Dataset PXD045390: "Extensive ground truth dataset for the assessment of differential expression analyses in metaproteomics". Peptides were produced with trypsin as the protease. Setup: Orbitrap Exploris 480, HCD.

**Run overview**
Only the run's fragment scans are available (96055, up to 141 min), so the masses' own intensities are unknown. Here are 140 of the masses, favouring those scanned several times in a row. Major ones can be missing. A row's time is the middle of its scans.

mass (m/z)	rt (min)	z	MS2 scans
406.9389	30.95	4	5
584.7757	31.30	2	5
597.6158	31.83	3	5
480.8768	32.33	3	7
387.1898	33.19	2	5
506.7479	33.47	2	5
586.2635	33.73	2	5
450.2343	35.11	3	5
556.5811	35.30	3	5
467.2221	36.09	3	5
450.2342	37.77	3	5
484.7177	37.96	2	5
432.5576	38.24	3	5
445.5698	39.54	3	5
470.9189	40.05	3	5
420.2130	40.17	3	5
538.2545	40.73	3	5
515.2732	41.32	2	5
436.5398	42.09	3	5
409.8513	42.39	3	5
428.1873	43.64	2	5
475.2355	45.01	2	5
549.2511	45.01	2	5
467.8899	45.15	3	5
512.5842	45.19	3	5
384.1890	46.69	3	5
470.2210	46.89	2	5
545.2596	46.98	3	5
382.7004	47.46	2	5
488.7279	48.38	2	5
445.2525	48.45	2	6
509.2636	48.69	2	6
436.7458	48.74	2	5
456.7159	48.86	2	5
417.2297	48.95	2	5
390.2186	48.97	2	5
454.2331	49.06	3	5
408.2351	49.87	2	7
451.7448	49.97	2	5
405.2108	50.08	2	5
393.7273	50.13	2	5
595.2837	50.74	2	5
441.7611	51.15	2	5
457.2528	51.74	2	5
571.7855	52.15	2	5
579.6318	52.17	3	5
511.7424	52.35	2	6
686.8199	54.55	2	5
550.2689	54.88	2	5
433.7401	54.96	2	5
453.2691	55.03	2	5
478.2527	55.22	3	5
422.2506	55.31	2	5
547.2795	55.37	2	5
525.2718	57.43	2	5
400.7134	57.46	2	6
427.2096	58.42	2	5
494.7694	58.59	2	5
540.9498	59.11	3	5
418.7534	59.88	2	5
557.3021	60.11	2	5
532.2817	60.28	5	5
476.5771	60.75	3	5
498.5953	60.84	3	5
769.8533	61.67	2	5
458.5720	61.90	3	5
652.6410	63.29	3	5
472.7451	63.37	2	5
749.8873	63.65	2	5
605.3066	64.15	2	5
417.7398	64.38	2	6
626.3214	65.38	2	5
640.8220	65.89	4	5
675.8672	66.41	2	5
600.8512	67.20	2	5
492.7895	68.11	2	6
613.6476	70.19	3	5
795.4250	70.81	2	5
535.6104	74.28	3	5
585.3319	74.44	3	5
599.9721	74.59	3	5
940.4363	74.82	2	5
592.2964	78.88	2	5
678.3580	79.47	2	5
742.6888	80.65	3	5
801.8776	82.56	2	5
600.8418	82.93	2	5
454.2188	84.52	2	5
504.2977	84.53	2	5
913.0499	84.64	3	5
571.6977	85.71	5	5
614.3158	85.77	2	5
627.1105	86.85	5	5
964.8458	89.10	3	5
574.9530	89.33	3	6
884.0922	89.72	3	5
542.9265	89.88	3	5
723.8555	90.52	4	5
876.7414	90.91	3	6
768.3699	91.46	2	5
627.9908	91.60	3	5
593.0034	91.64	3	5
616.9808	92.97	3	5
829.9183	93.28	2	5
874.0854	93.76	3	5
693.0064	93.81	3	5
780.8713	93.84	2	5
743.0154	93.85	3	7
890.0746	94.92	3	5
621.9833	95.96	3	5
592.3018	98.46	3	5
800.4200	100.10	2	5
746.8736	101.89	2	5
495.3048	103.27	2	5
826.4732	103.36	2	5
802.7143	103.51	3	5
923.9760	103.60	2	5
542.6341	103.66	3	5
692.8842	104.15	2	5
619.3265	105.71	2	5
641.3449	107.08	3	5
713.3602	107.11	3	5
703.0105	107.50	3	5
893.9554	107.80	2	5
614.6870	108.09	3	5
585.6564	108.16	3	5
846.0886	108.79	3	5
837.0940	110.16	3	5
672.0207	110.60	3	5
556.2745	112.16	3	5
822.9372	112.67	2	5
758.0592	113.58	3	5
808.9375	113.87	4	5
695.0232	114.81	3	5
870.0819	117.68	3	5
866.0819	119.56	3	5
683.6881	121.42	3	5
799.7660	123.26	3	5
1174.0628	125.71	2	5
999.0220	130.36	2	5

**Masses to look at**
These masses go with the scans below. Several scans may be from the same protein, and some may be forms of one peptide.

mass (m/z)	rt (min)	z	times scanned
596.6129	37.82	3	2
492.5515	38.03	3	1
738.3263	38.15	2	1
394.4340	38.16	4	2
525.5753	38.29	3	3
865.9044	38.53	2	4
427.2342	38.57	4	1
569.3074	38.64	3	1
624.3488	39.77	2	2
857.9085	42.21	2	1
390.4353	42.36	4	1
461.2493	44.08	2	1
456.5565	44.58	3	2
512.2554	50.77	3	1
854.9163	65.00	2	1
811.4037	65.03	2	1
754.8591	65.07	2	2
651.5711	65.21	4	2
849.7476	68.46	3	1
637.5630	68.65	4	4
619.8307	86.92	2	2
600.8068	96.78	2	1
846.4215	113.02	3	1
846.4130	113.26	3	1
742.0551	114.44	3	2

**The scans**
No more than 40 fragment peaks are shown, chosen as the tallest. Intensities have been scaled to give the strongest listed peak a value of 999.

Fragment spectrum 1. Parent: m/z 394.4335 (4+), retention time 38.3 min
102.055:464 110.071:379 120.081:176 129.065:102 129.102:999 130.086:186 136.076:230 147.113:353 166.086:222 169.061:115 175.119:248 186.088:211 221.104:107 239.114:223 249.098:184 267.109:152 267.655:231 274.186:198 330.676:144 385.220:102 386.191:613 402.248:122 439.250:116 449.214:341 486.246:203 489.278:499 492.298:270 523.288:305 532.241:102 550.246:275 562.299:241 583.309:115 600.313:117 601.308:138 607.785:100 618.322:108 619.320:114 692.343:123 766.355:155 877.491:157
Interpretation: PDGTPEPDFESQVR selected as M+1 [90%]
Interpreted peaks: 175.119 = y1, 274.186 = y2, 402.248 = y3, 489.278 = y4, 618.322 = y5, 385.220 = y3-NH3, 600.313 = y5-H2O, 102.055 = immonium E, 120.081 = immonium F, 619.320 = y5 iso1

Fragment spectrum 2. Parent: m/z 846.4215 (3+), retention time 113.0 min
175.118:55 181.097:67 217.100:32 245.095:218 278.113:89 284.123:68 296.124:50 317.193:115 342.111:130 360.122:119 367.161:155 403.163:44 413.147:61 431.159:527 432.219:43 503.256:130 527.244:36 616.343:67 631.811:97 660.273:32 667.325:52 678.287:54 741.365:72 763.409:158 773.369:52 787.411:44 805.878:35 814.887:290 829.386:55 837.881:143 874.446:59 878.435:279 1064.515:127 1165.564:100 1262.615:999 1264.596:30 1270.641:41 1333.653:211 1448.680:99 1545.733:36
Interpretation: HSGQIAFPGGSIDPADISPEMAAIR [60%]
Interpreted peaks: 175.118 = y1, 787.411 = y7, 874.446 = y8, 1270.641 = y12, 741.365 = b7
Probable co-eluting peptide: M(ox)PDAPTWDFIADAAR (2+, m/z 846.89): 245.095 = b2, 317.193 = y3, 360.122 = b3, 431.159 = b4, 432.219 = y4, 503.256 = y5, 616.343 = y6, 763.409 = y7, 878.435 = y8, 1064.515 = y9, 1165.564 = y10, 1262.615 = y11, 1333.653 = y12, 1448.680 = y13, 1545.733 = y14

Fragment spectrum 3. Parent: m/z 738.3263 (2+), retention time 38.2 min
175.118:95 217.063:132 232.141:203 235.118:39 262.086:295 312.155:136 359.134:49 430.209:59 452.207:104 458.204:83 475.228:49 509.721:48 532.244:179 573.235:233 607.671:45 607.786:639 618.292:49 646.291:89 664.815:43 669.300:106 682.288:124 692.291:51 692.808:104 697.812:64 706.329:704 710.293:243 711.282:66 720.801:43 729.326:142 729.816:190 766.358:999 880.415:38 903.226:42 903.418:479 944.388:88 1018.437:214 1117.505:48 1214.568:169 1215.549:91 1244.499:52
Interpretation: M(ox)NPVDHPHGGGEGR [99%]
Interpreted peaks: 175.118 = y1, 232.141 = y2, 475.228 = y5, 532.244 = y6, 669.300 = y7, 766.358 = y8, 903.418 = y9, 452.207 = y9++, 1018.437 = y10, 509.721 = y10++, 1117.505 = y11, 1214.568 = y12, 607.786 = y12++, 664.815 = y13++, 262.086 = b2, 359.134 = b3, 458.204 = b4, 573.235 = b5, 710.293 = b6, 944.388 = b8, 1244.499 = b12, 646.291 = b6-CH4SO, 692.291 = b6-H2O, 430.209 = a4, 706.329 = prec-CH4SO++, 729.326 = prec-H2O++, 729.816 = prec-NH3++, 235.118 = internal HP, 312.155 = internal PVD

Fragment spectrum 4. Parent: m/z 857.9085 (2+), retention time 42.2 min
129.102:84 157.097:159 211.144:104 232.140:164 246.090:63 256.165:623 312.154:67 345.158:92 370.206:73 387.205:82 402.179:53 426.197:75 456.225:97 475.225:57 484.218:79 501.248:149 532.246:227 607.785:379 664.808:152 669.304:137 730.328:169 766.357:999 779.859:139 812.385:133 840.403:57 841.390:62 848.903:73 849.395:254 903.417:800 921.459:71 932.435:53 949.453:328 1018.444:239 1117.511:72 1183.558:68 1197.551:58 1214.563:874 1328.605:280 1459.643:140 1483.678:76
Against scan 3, this peptide measures about 239.16 Da heavier. Shared peaks include scan 3's y7, y8, y9, y10, y11, y12, y12++ and y13++. Shifted by that mass: scan 3's b2 to 501.248 (b5 here), b6 to 949.453 (b9 here), b8 to 1183.558 (b11 here), b12 to 1483.678 (b15 here).
Interpretation: GVVMNPVDHPHGGGEGR [99%]
Interpreted peaks: 232.140 = y2, 475.225 = y5, 532.246 = y6, 669.304 = y7, 766.357 = y8, 903.417 = y9, 1018.444 = y10, 1117.511 = y11, 1214.563 = y12, 607.785 = y12++, 1328.605 = y13, 664.808 = y13++, 1459.643 = y14, 730.328 = y14++, 779.859 = y15++, 157.097 = b2, 256.165 = b3, 387.205 = b4, 501.248 = b5, 949.453 = b9, 1183.558 = b11, 1483.678 = b15, 484.218 = b5-NH3, 932.435 = b9-NH3, 129.102 = a2, 921.459 = a9, 848.903 = prec-H2O++, 849.395 = prec-NH3++, 246.090 = internal MN, 312.154 = internal PVD, 345.158 = internal VMN, 426.197 = internal NPVD

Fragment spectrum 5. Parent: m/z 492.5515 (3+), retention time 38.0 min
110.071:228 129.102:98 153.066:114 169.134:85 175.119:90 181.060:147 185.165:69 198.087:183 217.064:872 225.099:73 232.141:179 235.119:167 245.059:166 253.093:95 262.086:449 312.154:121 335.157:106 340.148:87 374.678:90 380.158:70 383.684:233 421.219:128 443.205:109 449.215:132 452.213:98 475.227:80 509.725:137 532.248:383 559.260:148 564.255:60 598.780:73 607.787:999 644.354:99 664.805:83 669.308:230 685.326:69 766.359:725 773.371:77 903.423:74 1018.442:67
The same neutral mass as scan 3, at another charge and at about the same time. Shared peaks include that scan's y7, y8, y9, y9++, y10, y10++, y12++ and y13++.
Interpretation: M(ox)NPVDHPHGGGEGR [99%]
Interpreted peaks: 175.119 = y1, 232.141 = y2, 475.227 = y5, 532.248 = y6, 669.308 = y7, 335.157 = y7++, 766.359 = y8, 383.684 = y8++, 903.423 = y9, 452.213 = y9++, 1018.442 = y10, 509.725 = y10++, 559.260 = y11++, 607.787 = y12++, 664.805 = y13++, 262.086 = b2, 374.678 = y8-H2O++, 443.205 = y9-H2O++, 598.780 = y12-H2O++, 198.087 = b2-CH4SO, 245.059 = b2-NH3, 225.099 = internal DH-CO, 235.119 = internal HP, 253.093 = internal DH, 312.154 = internal PVD, 449.215 = internal PVDH, 110.071 = immonium H

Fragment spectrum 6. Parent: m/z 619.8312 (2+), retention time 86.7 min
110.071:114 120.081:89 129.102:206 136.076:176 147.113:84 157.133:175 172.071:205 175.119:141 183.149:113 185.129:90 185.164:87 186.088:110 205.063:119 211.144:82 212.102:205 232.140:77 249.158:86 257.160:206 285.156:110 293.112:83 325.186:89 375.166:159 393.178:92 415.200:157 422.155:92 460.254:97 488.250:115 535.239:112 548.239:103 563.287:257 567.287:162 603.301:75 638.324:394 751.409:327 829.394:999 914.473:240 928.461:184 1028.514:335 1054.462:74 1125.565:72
Interpretation: LPNYLASTGFR [99%]
Interpreted peaks: 175.119 = y1, 567.287 = y5, 638.324 = y6, 751.409 = y7, 914.473 = y8, 1028.514 = y9, 1125.565 = y10, 563.287 = y10++, 211.144 = b2, 325.186 = b3, 488.250 = b4, 183.149 = a2, 460.254 = a4, 375.166 = internal PNY, 393.178 = internal STGF, 120.081 = immonium F, 136.076 = immonium Y
Probable co-eluting peptide: AGGVLYEELVPEYHQR (3+, m/z 620.65): 186.088 = b3, 285.156 = b4, 603.301 = y4, 829.394 = y6, 928.461 = y7

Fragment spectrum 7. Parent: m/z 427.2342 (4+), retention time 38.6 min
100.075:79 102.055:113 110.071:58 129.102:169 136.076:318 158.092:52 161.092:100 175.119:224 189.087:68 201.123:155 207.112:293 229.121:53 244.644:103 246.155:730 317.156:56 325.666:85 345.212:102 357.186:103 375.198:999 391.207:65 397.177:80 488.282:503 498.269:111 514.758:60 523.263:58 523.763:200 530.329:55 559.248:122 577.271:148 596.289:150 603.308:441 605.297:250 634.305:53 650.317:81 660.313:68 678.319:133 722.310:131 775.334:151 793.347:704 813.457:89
Interpretation: TSGGRHPVTPWGKPTK [90%]
Interpreted peaks: 345.212 = y3, 530.329 = y5, 813.457 = y7, 189.087 = b2, 596.289 = b6, 129.102 = y1-H2O, 161.092 = a2, 110.071 = immonium H
Probable co-eluting peptide: AYREGTDLEAR (3+, m/z 427.54): 175.119 = y1, 246.155 = y2, 375.198 = y3, 391.207 = b3, 488.282 = y4, 577.271 = b5, 603.308 = y5, 678.319 = b6, 793.347 = b7

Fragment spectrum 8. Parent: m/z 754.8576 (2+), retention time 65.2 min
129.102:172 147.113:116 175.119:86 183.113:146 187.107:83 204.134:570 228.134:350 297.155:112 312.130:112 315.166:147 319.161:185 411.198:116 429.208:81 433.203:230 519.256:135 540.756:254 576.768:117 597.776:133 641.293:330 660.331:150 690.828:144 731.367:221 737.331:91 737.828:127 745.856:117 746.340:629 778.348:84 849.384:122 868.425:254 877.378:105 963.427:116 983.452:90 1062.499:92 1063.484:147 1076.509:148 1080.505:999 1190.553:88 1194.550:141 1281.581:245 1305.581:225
Interpretation: GAVSNPDHANINDGK [99%]
Interpreted peaks: 147.113 = y1, 204.134 = y2, 319.161 = y3, 433.203 = y4, 660.331 = y6, 731.367 = y7, 868.425 = y8, 983.452 = y9, 1080.505 = y10, 540.756 = y10++, 1194.550 = y11, 597.776 = y11++, 1281.581 = y12, 690.828 = y13++, 228.134 = b3, 315.166 = b4, 429.208 = b5, 641.293 = b7, 778.348 = b8, 849.384 = b9, 963.427 = b10, 1076.509 = b11, 1190.553 = b12, 1305.581 = b13, 129.102 = y1-H2O, 187.107 = y2-NH3, 1062.499 = y10-H2O, 1063.484 = y10-NH3, 297.155 = b4-H2O, 411.198 = b5-H2O, 745.856 = prec-H2O++, 746.340 = prec-NH3++

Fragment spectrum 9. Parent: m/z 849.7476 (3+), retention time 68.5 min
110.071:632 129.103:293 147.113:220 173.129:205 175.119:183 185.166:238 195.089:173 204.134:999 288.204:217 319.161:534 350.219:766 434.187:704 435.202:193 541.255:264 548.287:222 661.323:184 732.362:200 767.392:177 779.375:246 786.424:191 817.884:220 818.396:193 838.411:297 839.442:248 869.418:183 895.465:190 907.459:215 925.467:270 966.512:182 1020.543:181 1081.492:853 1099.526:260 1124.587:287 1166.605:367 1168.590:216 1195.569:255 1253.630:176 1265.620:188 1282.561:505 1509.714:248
Relative to scan 8, the neutral mass is about 1038.52 Da heavier. Recurring here: that scan's y1, y2 and y3.
Interpretation: LVHGSC(cam)LASIGAVSNPDHANIN(deam)DGK [95%]
Interpreted peaks: 147.113 = y1, 204.134 = y2, 319.161 = y3, 434.187 = y4, 661.323 = y6, 732.362 = y7, 869.418 = y8, 435.202 = y8++, 1081.492 = y10, 541.255 = y10++, 1282.561 = y12, 1509.714 = y15, 1099.526 = y22++, 350.219 = b3, 767.392 = b7, 838.411 = b8, 925.467 = b9, 548.287 = b11++, 1166.605 = b12, 129.103 = y1-H2O, 907.459 = b9-H2O, 1020.543 = b10-H2O, 185.166 = a2, 195.089 = internal HG, 110.071 = immonium H

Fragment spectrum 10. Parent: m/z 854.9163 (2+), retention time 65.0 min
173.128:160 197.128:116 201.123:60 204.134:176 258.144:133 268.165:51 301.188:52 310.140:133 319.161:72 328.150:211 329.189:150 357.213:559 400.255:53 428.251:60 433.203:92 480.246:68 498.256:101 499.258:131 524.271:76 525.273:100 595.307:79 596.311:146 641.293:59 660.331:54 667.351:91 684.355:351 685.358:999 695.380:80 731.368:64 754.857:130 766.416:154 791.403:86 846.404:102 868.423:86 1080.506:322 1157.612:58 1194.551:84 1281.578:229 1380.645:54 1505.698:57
Compared with scan 8, the neutral mass is about 200.12 Da heavier. Recurring here: that scan's y3, y4, y6, y7, y8, y10, y11 and y12. Moved by the same mass: scan 8's b3 to 428.251 (b5 here), b13 to 1505.698 (b15 here).
Interpretation: SIGAVSNPDHANINDGK [99%]
Interpreted peaks: 204.134 = y2, 319.161 = y3, 433.203 = y4, 660.331 = y6, 731.368 = y7, 868.423 = y8, 1080.506 = y10, 1194.551 = y11, 1281.578 = y12, 641.293 = y12++, 1380.645 = y13, 754.857 = y15++, 201.123 = b2, 258.144 = b3, 428.251 = b5, 1505.698 = b15, 173.128 = a2, 400.255 = a5, 846.404 = prec-NH3++

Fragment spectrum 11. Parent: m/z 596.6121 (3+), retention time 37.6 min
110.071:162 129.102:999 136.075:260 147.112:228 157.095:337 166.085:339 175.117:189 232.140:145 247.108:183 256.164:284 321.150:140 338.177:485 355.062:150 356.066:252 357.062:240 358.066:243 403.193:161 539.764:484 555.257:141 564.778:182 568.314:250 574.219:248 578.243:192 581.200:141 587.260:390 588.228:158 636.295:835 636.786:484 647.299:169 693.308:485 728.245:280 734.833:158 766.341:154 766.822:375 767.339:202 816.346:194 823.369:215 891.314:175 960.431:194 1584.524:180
Relative to scan 4, this peptide measures about 73.01 Da heavier. Recurring here: scan 4's b2, b3 and y2. Moved by the same mass, divided by the ion's charge: scan 4's y14++ to 766.822, y15++ to 816.346.
Interpretation: GVVM(ox)NPVDHPH(cam)GGGEGR [50%]; GVVM(ox)NPVDH(cam)PHGGGEGR [15%]
Interpreted peaks (first sequence): 175.117 = y1, 232.140 = y2, 823.369 = y8, 960.431 = y9, 636.295 = y12++, 693.308 = y13++, 766.822 = y14++, 816.346 = y15++, 157.095 = b2, 256.164 = b3, 403.193 = b4, 734.833 = y14-CH4SO++, 129.102 = a2, 110.071 = immonium H

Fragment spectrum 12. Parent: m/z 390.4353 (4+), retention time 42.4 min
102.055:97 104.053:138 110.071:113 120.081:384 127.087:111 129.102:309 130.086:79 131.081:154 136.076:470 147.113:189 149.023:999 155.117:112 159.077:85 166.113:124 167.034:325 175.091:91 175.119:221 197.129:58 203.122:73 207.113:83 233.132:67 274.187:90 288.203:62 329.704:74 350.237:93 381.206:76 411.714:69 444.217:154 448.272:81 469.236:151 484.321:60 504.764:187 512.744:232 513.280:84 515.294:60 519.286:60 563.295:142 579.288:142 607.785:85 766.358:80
Interpretation: VMNPVDHPHGGGEGR [50%]; TGWVEHWIEC(cam)GGK [15%]
Interpreted peaks (first sequence): 175.119 = y1, 766.358 = y8, 607.785 = y12++, 203.122 = a2, 102.055 = immonium E, 104.053 = immonium M, 110.071 = immonium H

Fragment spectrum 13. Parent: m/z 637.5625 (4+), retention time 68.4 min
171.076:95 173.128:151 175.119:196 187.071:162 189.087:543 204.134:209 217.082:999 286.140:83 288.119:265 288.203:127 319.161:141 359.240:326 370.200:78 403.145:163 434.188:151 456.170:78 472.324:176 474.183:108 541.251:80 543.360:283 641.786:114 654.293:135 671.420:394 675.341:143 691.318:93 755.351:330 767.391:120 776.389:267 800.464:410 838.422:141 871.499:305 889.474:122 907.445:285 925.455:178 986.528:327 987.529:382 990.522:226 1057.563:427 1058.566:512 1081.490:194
Same neutral mass as scan 9, in a different charge state and at about the same time. The peaks in common include that scan's b7, b8, b9, y2, y3, y4, y10 and y10++.
Interpretation: LVHGSC(cam)LASIGAVSNPDHANIN(deam)DGK [85%]
Interpreted peaks: 204.134 = y2, 319.161 = y3, 434.188 = y4, 1081.490 = y10, 541.251 = y10++, 641.786 = y12++, 691.318 = y13++, 755.351 = y15++, 767.391 = b7, 838.422 = b8, 925.455 = b9, 907.445 = b9-H2O

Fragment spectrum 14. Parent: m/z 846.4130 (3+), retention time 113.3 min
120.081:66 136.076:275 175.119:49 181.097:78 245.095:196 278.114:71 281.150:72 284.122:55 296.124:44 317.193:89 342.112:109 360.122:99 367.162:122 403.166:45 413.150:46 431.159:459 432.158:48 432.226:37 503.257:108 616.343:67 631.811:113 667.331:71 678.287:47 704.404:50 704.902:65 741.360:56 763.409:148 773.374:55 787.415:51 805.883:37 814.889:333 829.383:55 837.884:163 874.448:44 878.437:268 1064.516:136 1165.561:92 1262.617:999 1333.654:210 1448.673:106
Interpretation: HSGQIAFPGGSIDPADISPEMAAIR [60%]
Interpreted peaks: 175.119 = y1, 787.415 = y7, 874.448 = y8, 741.360 = b7, 120.081 = immonium F
Probable co-eluting peptide: M(ox)PDAPTWDFIADAAR (2+, m/z 846.89): 245.095 = b2, 317.193 = y3, 360.122 = b3, 431.159 = b4, 503.257 = y5, 616.343 = y6, 763.409 = y7, 878.437 = y8, 1064.516 = y9, 1165.561 = y10, 1262.617 = y11, 1333.654 = y12, 1448.673 = y13

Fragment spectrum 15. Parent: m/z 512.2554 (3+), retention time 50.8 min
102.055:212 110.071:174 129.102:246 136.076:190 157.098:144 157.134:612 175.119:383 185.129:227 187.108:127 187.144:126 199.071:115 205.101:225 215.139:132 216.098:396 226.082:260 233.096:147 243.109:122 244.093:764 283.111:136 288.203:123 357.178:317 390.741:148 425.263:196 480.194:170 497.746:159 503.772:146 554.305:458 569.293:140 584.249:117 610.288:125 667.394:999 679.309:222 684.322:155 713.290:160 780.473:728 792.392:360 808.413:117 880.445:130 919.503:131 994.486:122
Interpretation: ALNQNGGPVDHAWR [90%]
Interpreted peaks: 175.119 = y1, 569.293 = y4, 684.322 = y5, 880.445 = y7, 994.486 = y9, 497.746 = y9++, 185.129 = b2, 610.288 = y11-NH3++, 157.134 = a2, 110.071 = immonium H
Probable co-eluting peptide: NEILEHIR (2+, m/z 512.28): 244.093 = b2, 288.203 = y2, 357.178 = b3, 425.263 = y3, 554.305 = y4, 667.394 = y5, 780.473 = y6

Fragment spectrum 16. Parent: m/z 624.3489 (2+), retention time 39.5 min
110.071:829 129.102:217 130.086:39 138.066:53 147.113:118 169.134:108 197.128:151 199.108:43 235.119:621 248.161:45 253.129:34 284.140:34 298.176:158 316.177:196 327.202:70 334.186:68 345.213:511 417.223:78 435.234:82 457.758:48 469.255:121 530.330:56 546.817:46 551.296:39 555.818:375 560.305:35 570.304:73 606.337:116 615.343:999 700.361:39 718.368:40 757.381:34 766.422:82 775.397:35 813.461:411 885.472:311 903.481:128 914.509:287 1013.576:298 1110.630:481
Compared with scan 7, the neutral mass is about 458.22 Da lighter. Recurring here: scan 7's y3, y5 and y7.
Interpretation: HPVTPWGKPTK [99%]
Interpreted peaks: 147.113 = y1, 248.161 = y2, 345.213 = y3, 530.330 = y5, 813.461 = y7, 914.509 = y8, 457.758 = y8++, 1013.576 = y9, 1110.630 = y10, 555.818 = y10++, 235.119 = b2, 334.186 = b3, 435.234 = b4, 718.368 = b6, 903.481 = b8, 551.296 = b10++, 129.102 = y1-H2O, 130.086 = y1-NH3, 327.202 = y3-H2O, 546.817 = y10-H2O++, 316.177 = b3-H2O, 417.223 = b4-H2O, 700.361 = b6-H2O, 757.381 = b7-H2O, 885.472 = b8-H2O, 615.343 = prec-H2O++, 169.134 = internal PV-CO, 197.128 = internal PV, 199.108 = internal TP, 284.140 = internal PW, 298.176 = internal PVT, 469.255 = internal PWGK, 110.071 = immonium H

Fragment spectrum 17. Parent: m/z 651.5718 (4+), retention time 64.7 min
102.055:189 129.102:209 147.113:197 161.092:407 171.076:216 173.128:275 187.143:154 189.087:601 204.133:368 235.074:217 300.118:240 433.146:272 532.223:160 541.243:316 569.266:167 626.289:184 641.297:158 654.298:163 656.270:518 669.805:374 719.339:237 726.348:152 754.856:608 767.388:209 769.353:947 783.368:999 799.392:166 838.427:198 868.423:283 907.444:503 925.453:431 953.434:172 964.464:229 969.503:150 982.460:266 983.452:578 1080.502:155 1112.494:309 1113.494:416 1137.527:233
Interpretation: no reliable match

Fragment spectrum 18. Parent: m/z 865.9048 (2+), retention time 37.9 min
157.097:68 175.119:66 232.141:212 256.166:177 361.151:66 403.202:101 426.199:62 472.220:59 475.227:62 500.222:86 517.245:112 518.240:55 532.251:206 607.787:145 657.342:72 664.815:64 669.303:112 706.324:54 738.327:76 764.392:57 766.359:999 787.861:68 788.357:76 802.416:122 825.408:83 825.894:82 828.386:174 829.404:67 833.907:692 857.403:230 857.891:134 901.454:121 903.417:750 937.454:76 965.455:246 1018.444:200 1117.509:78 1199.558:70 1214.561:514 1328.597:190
Relative to scan 4, this peptide measures about 15.99 Da heavier. Shared peaks include that scan's y8, y9, y10, y11, y12, y12++, y13 and y13++. Moved by the same mass, divided by the ion's charge: that scan's b4 to 403.202, b5 to 517.245, b9 to 965.455, b11 to 1199.558, y14++ to 738.327.
Interpretation: GVVM(ox)NPVDHPHGGGEGR [99%]
Interpreted peaks: 175.119 = y1, 232.141 = y2, 475.227 = y5, 532.251 = y6, 669.303 = y7, 766.359 = y8, 903.417 = y9, 1018.444 = y10, 1117.509 = y11, 1214.561 = y12, 607.787 = y12++, 1328.597 = y13, 664.815 = y13++, 738.327 = y14++, 787.861 = y15++, 157.097 = b2, 256.166 = b3, 403.202 = b4, 517.245 = b5, 828.386 = b8, 965.455 = b9, 1199.558 = b11, 706.324 = y14-CH4SO++, 500.222 = b5-NH3, 764.392 = b8-CH4SO, 901.454 = b9-CH4SO, 937.454 = a9, 833.907 = prec-CH4SO++, 426.199 = internal NPVD, 788.357 = y15++ iso1

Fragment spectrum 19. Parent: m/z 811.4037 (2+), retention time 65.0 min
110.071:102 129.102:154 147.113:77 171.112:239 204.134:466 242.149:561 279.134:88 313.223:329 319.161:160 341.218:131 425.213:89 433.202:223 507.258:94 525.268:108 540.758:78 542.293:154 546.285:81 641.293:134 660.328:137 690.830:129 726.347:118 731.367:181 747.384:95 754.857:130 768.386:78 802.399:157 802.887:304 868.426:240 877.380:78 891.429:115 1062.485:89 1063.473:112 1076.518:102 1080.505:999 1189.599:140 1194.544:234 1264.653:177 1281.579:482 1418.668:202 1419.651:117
Compared with scan 10, this peptide measures about 87.03 Da lighter. Recurring here: that scan's y6, y7, y8, y10, y11, y12, y12++ and y15++. Moved by the same mass: that scan's b5 to 341.218 (b4 here), b15 to 1418.668 (b14 here).
Interpretation: IGAVSNPDHANINDGK [99%]
Interpreted peaks: 147.113 = y1, 204.134 = y2, 319.161 = y3, 433.202 = y4, 546.285 = y5, 660.328 = y6, 731.367 = y7, 868.426 = y8, 1080.505 = y10, 540.758 = y10++, 1194.544 = y11, 1281.579 = y12, 641.293 = y12++, 690.830 = y13++, 726.347 = y14++, 754.857 = y15++, 171.112 = b2, 242.149 = b3, 341.218 = b4, 542.293 = b6, 891.429 = b9, 1076.518 = b11, 1189.599 = b12, 1418.668 = b14, 129.102 = y1-H2O, 1062.485 = y10-H2O, 1063.473 = y10-NH3, 525.268 = b6-NH3, 313.223 = a4, 802.399 = prec-H2O++, 802.887 = prec-NH3++, 110.071 = immonium H

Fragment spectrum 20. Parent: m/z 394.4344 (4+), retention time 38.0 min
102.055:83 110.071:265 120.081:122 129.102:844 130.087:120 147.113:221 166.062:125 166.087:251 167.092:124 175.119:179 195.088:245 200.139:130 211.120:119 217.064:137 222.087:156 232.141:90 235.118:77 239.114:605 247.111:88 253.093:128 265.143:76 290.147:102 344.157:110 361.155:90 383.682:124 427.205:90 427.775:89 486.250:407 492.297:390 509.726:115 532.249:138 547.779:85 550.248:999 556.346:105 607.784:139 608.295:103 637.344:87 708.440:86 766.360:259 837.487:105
Compared with scan 3, the neutral mass is about 99.07 Da heavier. The peaks in common include scan 3's y1, y2, y6, y8 and y10++. Moved by the same mass: scan 3's b2 to 361.155 (b3 here).
Interpretation: VM(ox)NPVDHPHGGGEGR [99%]
Interpreted peaks: 175.119 = y1, 232.141 = y2, 532.249 = y6, 766.360 = y8, 383.682 = y8++, 509.726 = y10++, 247.111 = b2, 361.155 = b3, 344.157 = y3-NH3, 102.055 = immonium E, 110.071 = immonium H

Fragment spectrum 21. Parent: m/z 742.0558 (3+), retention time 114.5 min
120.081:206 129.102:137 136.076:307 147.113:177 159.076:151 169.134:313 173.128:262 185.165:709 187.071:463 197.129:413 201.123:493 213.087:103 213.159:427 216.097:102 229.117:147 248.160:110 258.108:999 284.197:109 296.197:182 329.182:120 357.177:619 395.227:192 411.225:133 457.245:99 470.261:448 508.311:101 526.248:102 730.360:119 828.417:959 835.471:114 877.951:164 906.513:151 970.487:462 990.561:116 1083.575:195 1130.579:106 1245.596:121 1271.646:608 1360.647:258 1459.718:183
Interpretation: DAAVLVPVVDDGEEAHVIFTK [99%]
Interpreted peaks: 147.113 = y1, 248.160 = y2, 395.227 = y3, 508.311 = y4, 1130.579 = y10, 1245.596 = y11, 1360.647 = y12, 1459.718 = y13, 730.360 = y13++, 828.417 = y15++, 877.951 = y16++, 187.071 = b2, 258.108 = b3, 357.177 = b4, 470.261 = b5, 129.102 = y1-H2O, 159.076 = a2, 329.182 = a4, 169.134 = internal VP-CO, 197.129 = internal VP, 284.197 = internal AVL, 296.197 = internal VPV, 411.225 = internal PVVD, 526.248 = internal PVVDD, 120.081 = immonium F
Probable co-eluting peptide: LVSTLGDDILFYK (2+, m/z 742.40): 213.159 = b2, 457.245 = y3, 970.487 = y8, 1083.575 = y9, 1271.646 = y11

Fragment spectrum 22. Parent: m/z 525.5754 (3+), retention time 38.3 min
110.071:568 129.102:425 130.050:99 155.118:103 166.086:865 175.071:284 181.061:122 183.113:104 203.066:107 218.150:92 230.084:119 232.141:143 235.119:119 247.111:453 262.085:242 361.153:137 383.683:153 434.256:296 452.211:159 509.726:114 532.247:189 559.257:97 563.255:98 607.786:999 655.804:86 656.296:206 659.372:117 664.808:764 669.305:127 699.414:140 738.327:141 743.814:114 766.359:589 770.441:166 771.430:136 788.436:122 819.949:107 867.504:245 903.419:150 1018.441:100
The same neutral mass as scan 20, in a different charge state and at about the same time. The peaks in common include that scan's b2, b3, y2, y6, y8, y8++ and y10++.
Interpretation: VM(ox)NPVDHPHGGGEGR [99%]
Interpreted peaks: 232.141 = y2, 532.247 = y6, 669.305 = y7, 766.359 = y8, 383.683 = y8++, 903.419 = y9, 452.211 = y9++, 1018.441 = y10, 509.726 = y10++, 559.257 = y11++, 607.786 = y12++, 664.808 = y13++, 738.327 = y14++, 247.111 = b2, 361.153 = b3, 655.804 = y13-H2O++, 656.296 = y13-NH3++, 183.113 = b2-CH4SO, 235.119 = internal HP, 262.085 = internal M(ox)N, 110.071 = immonium H

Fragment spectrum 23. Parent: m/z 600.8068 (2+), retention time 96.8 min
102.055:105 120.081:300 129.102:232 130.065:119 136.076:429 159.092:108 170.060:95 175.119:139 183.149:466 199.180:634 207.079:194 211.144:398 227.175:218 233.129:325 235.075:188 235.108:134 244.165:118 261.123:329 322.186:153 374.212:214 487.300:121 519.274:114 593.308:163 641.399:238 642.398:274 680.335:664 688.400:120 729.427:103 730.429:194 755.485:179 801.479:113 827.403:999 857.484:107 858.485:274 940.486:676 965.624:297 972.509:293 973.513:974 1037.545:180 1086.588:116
Interpretation: YPLFSAAEFR [99%]
Interpreted peaks: 175.119 = y1, 322.186 = y2, 593.308 = y5, 680.335 = y6, 827.403 = y7, 940.486 = y8, 1037.545 = y9, 519.274 = y9++, 261.123 = b2, 374.212 = b3, 233.129 = a2, 183.149 = internal PL-CO, 211.144 = internal PL, 235.108 = internal FS, 102.055 = immonium E, 120.081 = immonium F, 136.076 = immonium Y

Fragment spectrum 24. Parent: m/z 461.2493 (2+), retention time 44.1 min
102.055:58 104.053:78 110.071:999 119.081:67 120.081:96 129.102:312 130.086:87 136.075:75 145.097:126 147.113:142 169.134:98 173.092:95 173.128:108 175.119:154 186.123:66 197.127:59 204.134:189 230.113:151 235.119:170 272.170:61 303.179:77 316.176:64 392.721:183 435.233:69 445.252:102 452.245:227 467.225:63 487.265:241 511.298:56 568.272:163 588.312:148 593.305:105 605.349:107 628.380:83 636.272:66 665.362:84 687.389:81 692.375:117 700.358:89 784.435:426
Relative to scan 16, this peptide measures about 326.20 Da lighter. The peaks in common include that scan's b2, b4 and y1. Shifted by that mass, divided by the ion's charge: that scan's y5 to 204.134 (y2 here), y7 to 487.265 (y4 here), y8 to 588.312 (y5 here), y10 to 784.435 (y7 here), y10++ to 392.721 (y7++ here).
Interpretation: HPVTPWGK [99%]
Interpreted peaks: 147.113 = y1, 204.134 = y2, 487.265 = y4, 588.312 = y5, 784.435 = y7, 392.721 = y7++, 235.119 = b2, 435.233 = b4, 129.102 = y1-H2O, 130.086 = y1-NH3, 186.123 = y2-H2O, 316.176 = b3-H2O, 700.358 = b6-H2O, 452.245 = prec-H2O++, 169.134 = internal PV-CO, 197.127 = internal PV, 110.071 = immonium H

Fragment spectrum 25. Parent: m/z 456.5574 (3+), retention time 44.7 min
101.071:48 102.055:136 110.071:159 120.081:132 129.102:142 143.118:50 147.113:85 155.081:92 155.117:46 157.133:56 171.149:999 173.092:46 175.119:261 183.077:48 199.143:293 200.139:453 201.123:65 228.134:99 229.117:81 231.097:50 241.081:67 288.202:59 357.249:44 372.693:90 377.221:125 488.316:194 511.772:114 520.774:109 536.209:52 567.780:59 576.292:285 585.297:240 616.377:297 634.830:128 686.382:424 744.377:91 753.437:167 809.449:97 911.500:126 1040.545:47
Interpretation: unknown

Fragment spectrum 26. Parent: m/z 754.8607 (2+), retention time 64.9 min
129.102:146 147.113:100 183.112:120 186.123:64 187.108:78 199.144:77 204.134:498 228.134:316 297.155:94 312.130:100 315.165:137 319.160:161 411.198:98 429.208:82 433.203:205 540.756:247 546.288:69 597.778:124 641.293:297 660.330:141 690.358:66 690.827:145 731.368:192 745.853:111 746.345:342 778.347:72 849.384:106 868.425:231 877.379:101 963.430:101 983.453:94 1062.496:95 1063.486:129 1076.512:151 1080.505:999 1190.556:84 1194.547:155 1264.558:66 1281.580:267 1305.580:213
Same precursor as scan 8 and at about the same time. Recurring here: that scan's y8, y9, y10, y10++, y11, y11++, y12 and y13++.
Interpretation: GAVSNPDHANINDGK [99%]
Interpreted peaks: 147.113 = y1, 204.134 = y2, 319.160 = y3, 433.203 = y4, 546.288 = y5, 660.330 = y6, 731.368 = y7, 868.425 = y8, 983.453 = y9, 1080.505 = y10, 540.756 = y10++, 1194.547 = y11, 597.778 = y11++, 1281.580 = y12, 690.827 = y13++, 228.134 = b3, 315.165 = b4, 429.208 = b5, 641.293 = b7, 778.347 = b8, 849.384 = b9, 963.430 = b10, 1076.512 = b11, 1190.556 = b12, 1305.580 = b13, 129.102 = y1-H2O, 186.123 = y2-H2O, 187.108 = y2-NH3, 1062.496 = y10-H2O, 1063.486 = y10-NH3, 1264.558 = y12-NH3, 297.155 = b4-H2O, 411.198 = b5-H2O, 745.853 = prec-H2O++, 746.345 = prec-NH3++

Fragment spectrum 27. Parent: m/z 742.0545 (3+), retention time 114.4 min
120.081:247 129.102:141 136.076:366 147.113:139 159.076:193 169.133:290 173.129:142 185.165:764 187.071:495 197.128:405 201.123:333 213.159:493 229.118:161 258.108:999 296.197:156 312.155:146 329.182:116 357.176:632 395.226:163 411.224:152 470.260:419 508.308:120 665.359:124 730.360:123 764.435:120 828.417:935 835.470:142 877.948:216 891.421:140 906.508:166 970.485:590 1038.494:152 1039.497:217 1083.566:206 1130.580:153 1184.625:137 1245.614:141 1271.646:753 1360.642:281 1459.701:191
The same precursor as scan 21 and at about the same time. The peaks in common include scan 21's y4, y10, y11, y12, y13, y13++, y15++ and y16++.
Interpretation: DAAVLVPVVDDGEEAHVIFTK [99%]
Interpreted peaks: 147.113 = y1, 395.226 = y3, 508.308 = y4, 1130.580 = y10, 1245.614 = y11, 1360.642 = y12, 1459.701 = y13, 730.360 = y13++, 828.417 = y15++, 877.948 = y16++, 187.071 = b2, 258.108 = b3, 357.176 = b4, 470.260 = b5, 129.102 = y1-H2O, 159.076 = a2, 329.182 = a4, 169.133 = internal VP-CO, 197.128 = internal VP, 296.197 = internal VPV, 411.224 = internal PVVD, 120.081 = immonium F
Probable co-eluting peptide: LVSTLGDDILFYK (2+, m/z 742.40): 213.159 = b2, 970.485 = y8, 1083.566 = y9, 1184.625 = y10, 1271.646 = y11

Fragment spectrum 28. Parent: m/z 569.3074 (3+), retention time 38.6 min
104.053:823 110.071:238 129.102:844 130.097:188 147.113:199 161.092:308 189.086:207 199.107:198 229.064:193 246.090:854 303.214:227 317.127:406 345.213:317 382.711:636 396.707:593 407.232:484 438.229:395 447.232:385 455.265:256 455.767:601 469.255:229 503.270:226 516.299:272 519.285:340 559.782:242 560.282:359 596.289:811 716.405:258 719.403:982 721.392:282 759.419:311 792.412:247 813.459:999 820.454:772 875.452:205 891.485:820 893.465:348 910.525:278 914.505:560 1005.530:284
The same neutral mass as scan 7, in a different charge state and at about the same time. Shared peaks include that scan's b2, b6, y3 and y7.
Interpretation: TSGGRHPVTPWGKPTK [90%]
Interpreted peaks: 147.113 = y1, 345.213 = y3, 716.405 = y6, 813.459 = y7, 407.232 = y7++, 914.505 = y8, 759.419 = y14++, 189.086 = b2, 596.289 = b6, 792.412 = b8, 396.707 = b8++, 893.465 = b9, 447.232 = b9++, 129.102 = y1-H2O, 875.452 = b9-H2O, 438.229 = b9-H2O++, 161.092 = a2, 469.255 = internal PWGK, 110.071 = immonium H
Probable co-eluting peptide: MNATSLTDRK (2+, m/z 568.79): 246.090 = b2, 303.214 = y2, 317.127 = b3, 519.285 = y4, 719.403 = y6, 820.454 = y7, 891.485 = y8, 1005.530 = y9

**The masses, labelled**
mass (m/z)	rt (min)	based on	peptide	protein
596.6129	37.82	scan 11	GVVM(ox)NPVDHPH(cam)GGGEGR (uncertain)	rplB, if the peptide is right
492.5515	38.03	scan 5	M(ox)NPVDHPHGGGEGR	rplB (or a close relative)
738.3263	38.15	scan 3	M(ox)NPVDHPHGGGEGR	rplB (or a close relative)
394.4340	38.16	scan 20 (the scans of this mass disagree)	VM(ox)NPVDHPHGGGEGR	rplB (or a close relative)
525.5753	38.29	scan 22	VM(ox)NPVDHPHGGGEGR	rplB (or a close relative)
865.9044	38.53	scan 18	GVVM(ox)NPVDHPHGGGEGR	rplB
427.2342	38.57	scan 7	TSGGRHPVTPWGKPTK	rplB
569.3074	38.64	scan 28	TSGGRHPVTPWGKPTK	rplB
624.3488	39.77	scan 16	HPVTPWGKPTK	rplB
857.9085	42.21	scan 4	GVVMNPVDHPHGGGEGR	rplB
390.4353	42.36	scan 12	VMNPVDHPHGGGEGR (only a guess)	rplB (or a close relative), if the peptide is right
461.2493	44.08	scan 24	HPVTPWGK	rplB
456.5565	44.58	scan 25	unassigned	-
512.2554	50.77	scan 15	ALNQNGGPVDHAWR	NUDIX/MutT family protein (Q1MDJ2)
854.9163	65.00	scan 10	SIGAVSNPDHANINDGK	rplB
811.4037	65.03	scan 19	IGAVSNPDHANINDGK	rplB
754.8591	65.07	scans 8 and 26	GAVSNPDHANINDGK	rplB
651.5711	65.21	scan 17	unassigned	-
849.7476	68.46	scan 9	LVHGSC(cam)LASIGAVSNPDHANIN(deam)DGK	rplB
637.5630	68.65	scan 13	LVHGSC(cam)LASIGAVSNPDHANIN(deam)DGK	rplB
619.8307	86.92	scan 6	LPNYLASTGFR	NUDIX/MutT family protein (Q1MDJ2)
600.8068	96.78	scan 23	YPLFSAAEFR	NUDIX/MutT family protein (Q1MDJ2)
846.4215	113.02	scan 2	HSGQIAFPGGSIDPADISPEMAAIR (uncertain)	NUDIX/MutT family protein (Q1MDJ2), if the peptide is right
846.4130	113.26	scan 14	HSGQIAFPGGSIDPADISPEMAAIR (uncertain)	NUDIX/MutT family protein (Q1MDJ2), if the peptide is right
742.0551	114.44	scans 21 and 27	DAAVLVPVVDDGEEAHVIFTK	NUDIX/MutT family protein (Q1MDJ2)

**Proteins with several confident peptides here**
- Scans 3, 4, 5, 7, 8, 9, 10, 13, 16, 18, 19, 20, 22, 24, 26 and 28: 10 peptides of Large ribosomal subunit protein uL2 (rplB, Q1MID8, Rhizobium johnstonii). These scans cover residues 184-208 and 223-255 of its 278 residues. 2 of the peptides could also come from a close relative. Scans 11 and 12 may belong here too.
- Scans 6, 15, 21, 23 and 27: 4 peptides of NUDIX/MutT family protein (RL3497, Q1MDJ2, Rhizobium johnstonii). These scans cover residues 9-18, 21-34, 56-76 and 127-137 of its 216 residues. Scans 2 and 14 may belong here too.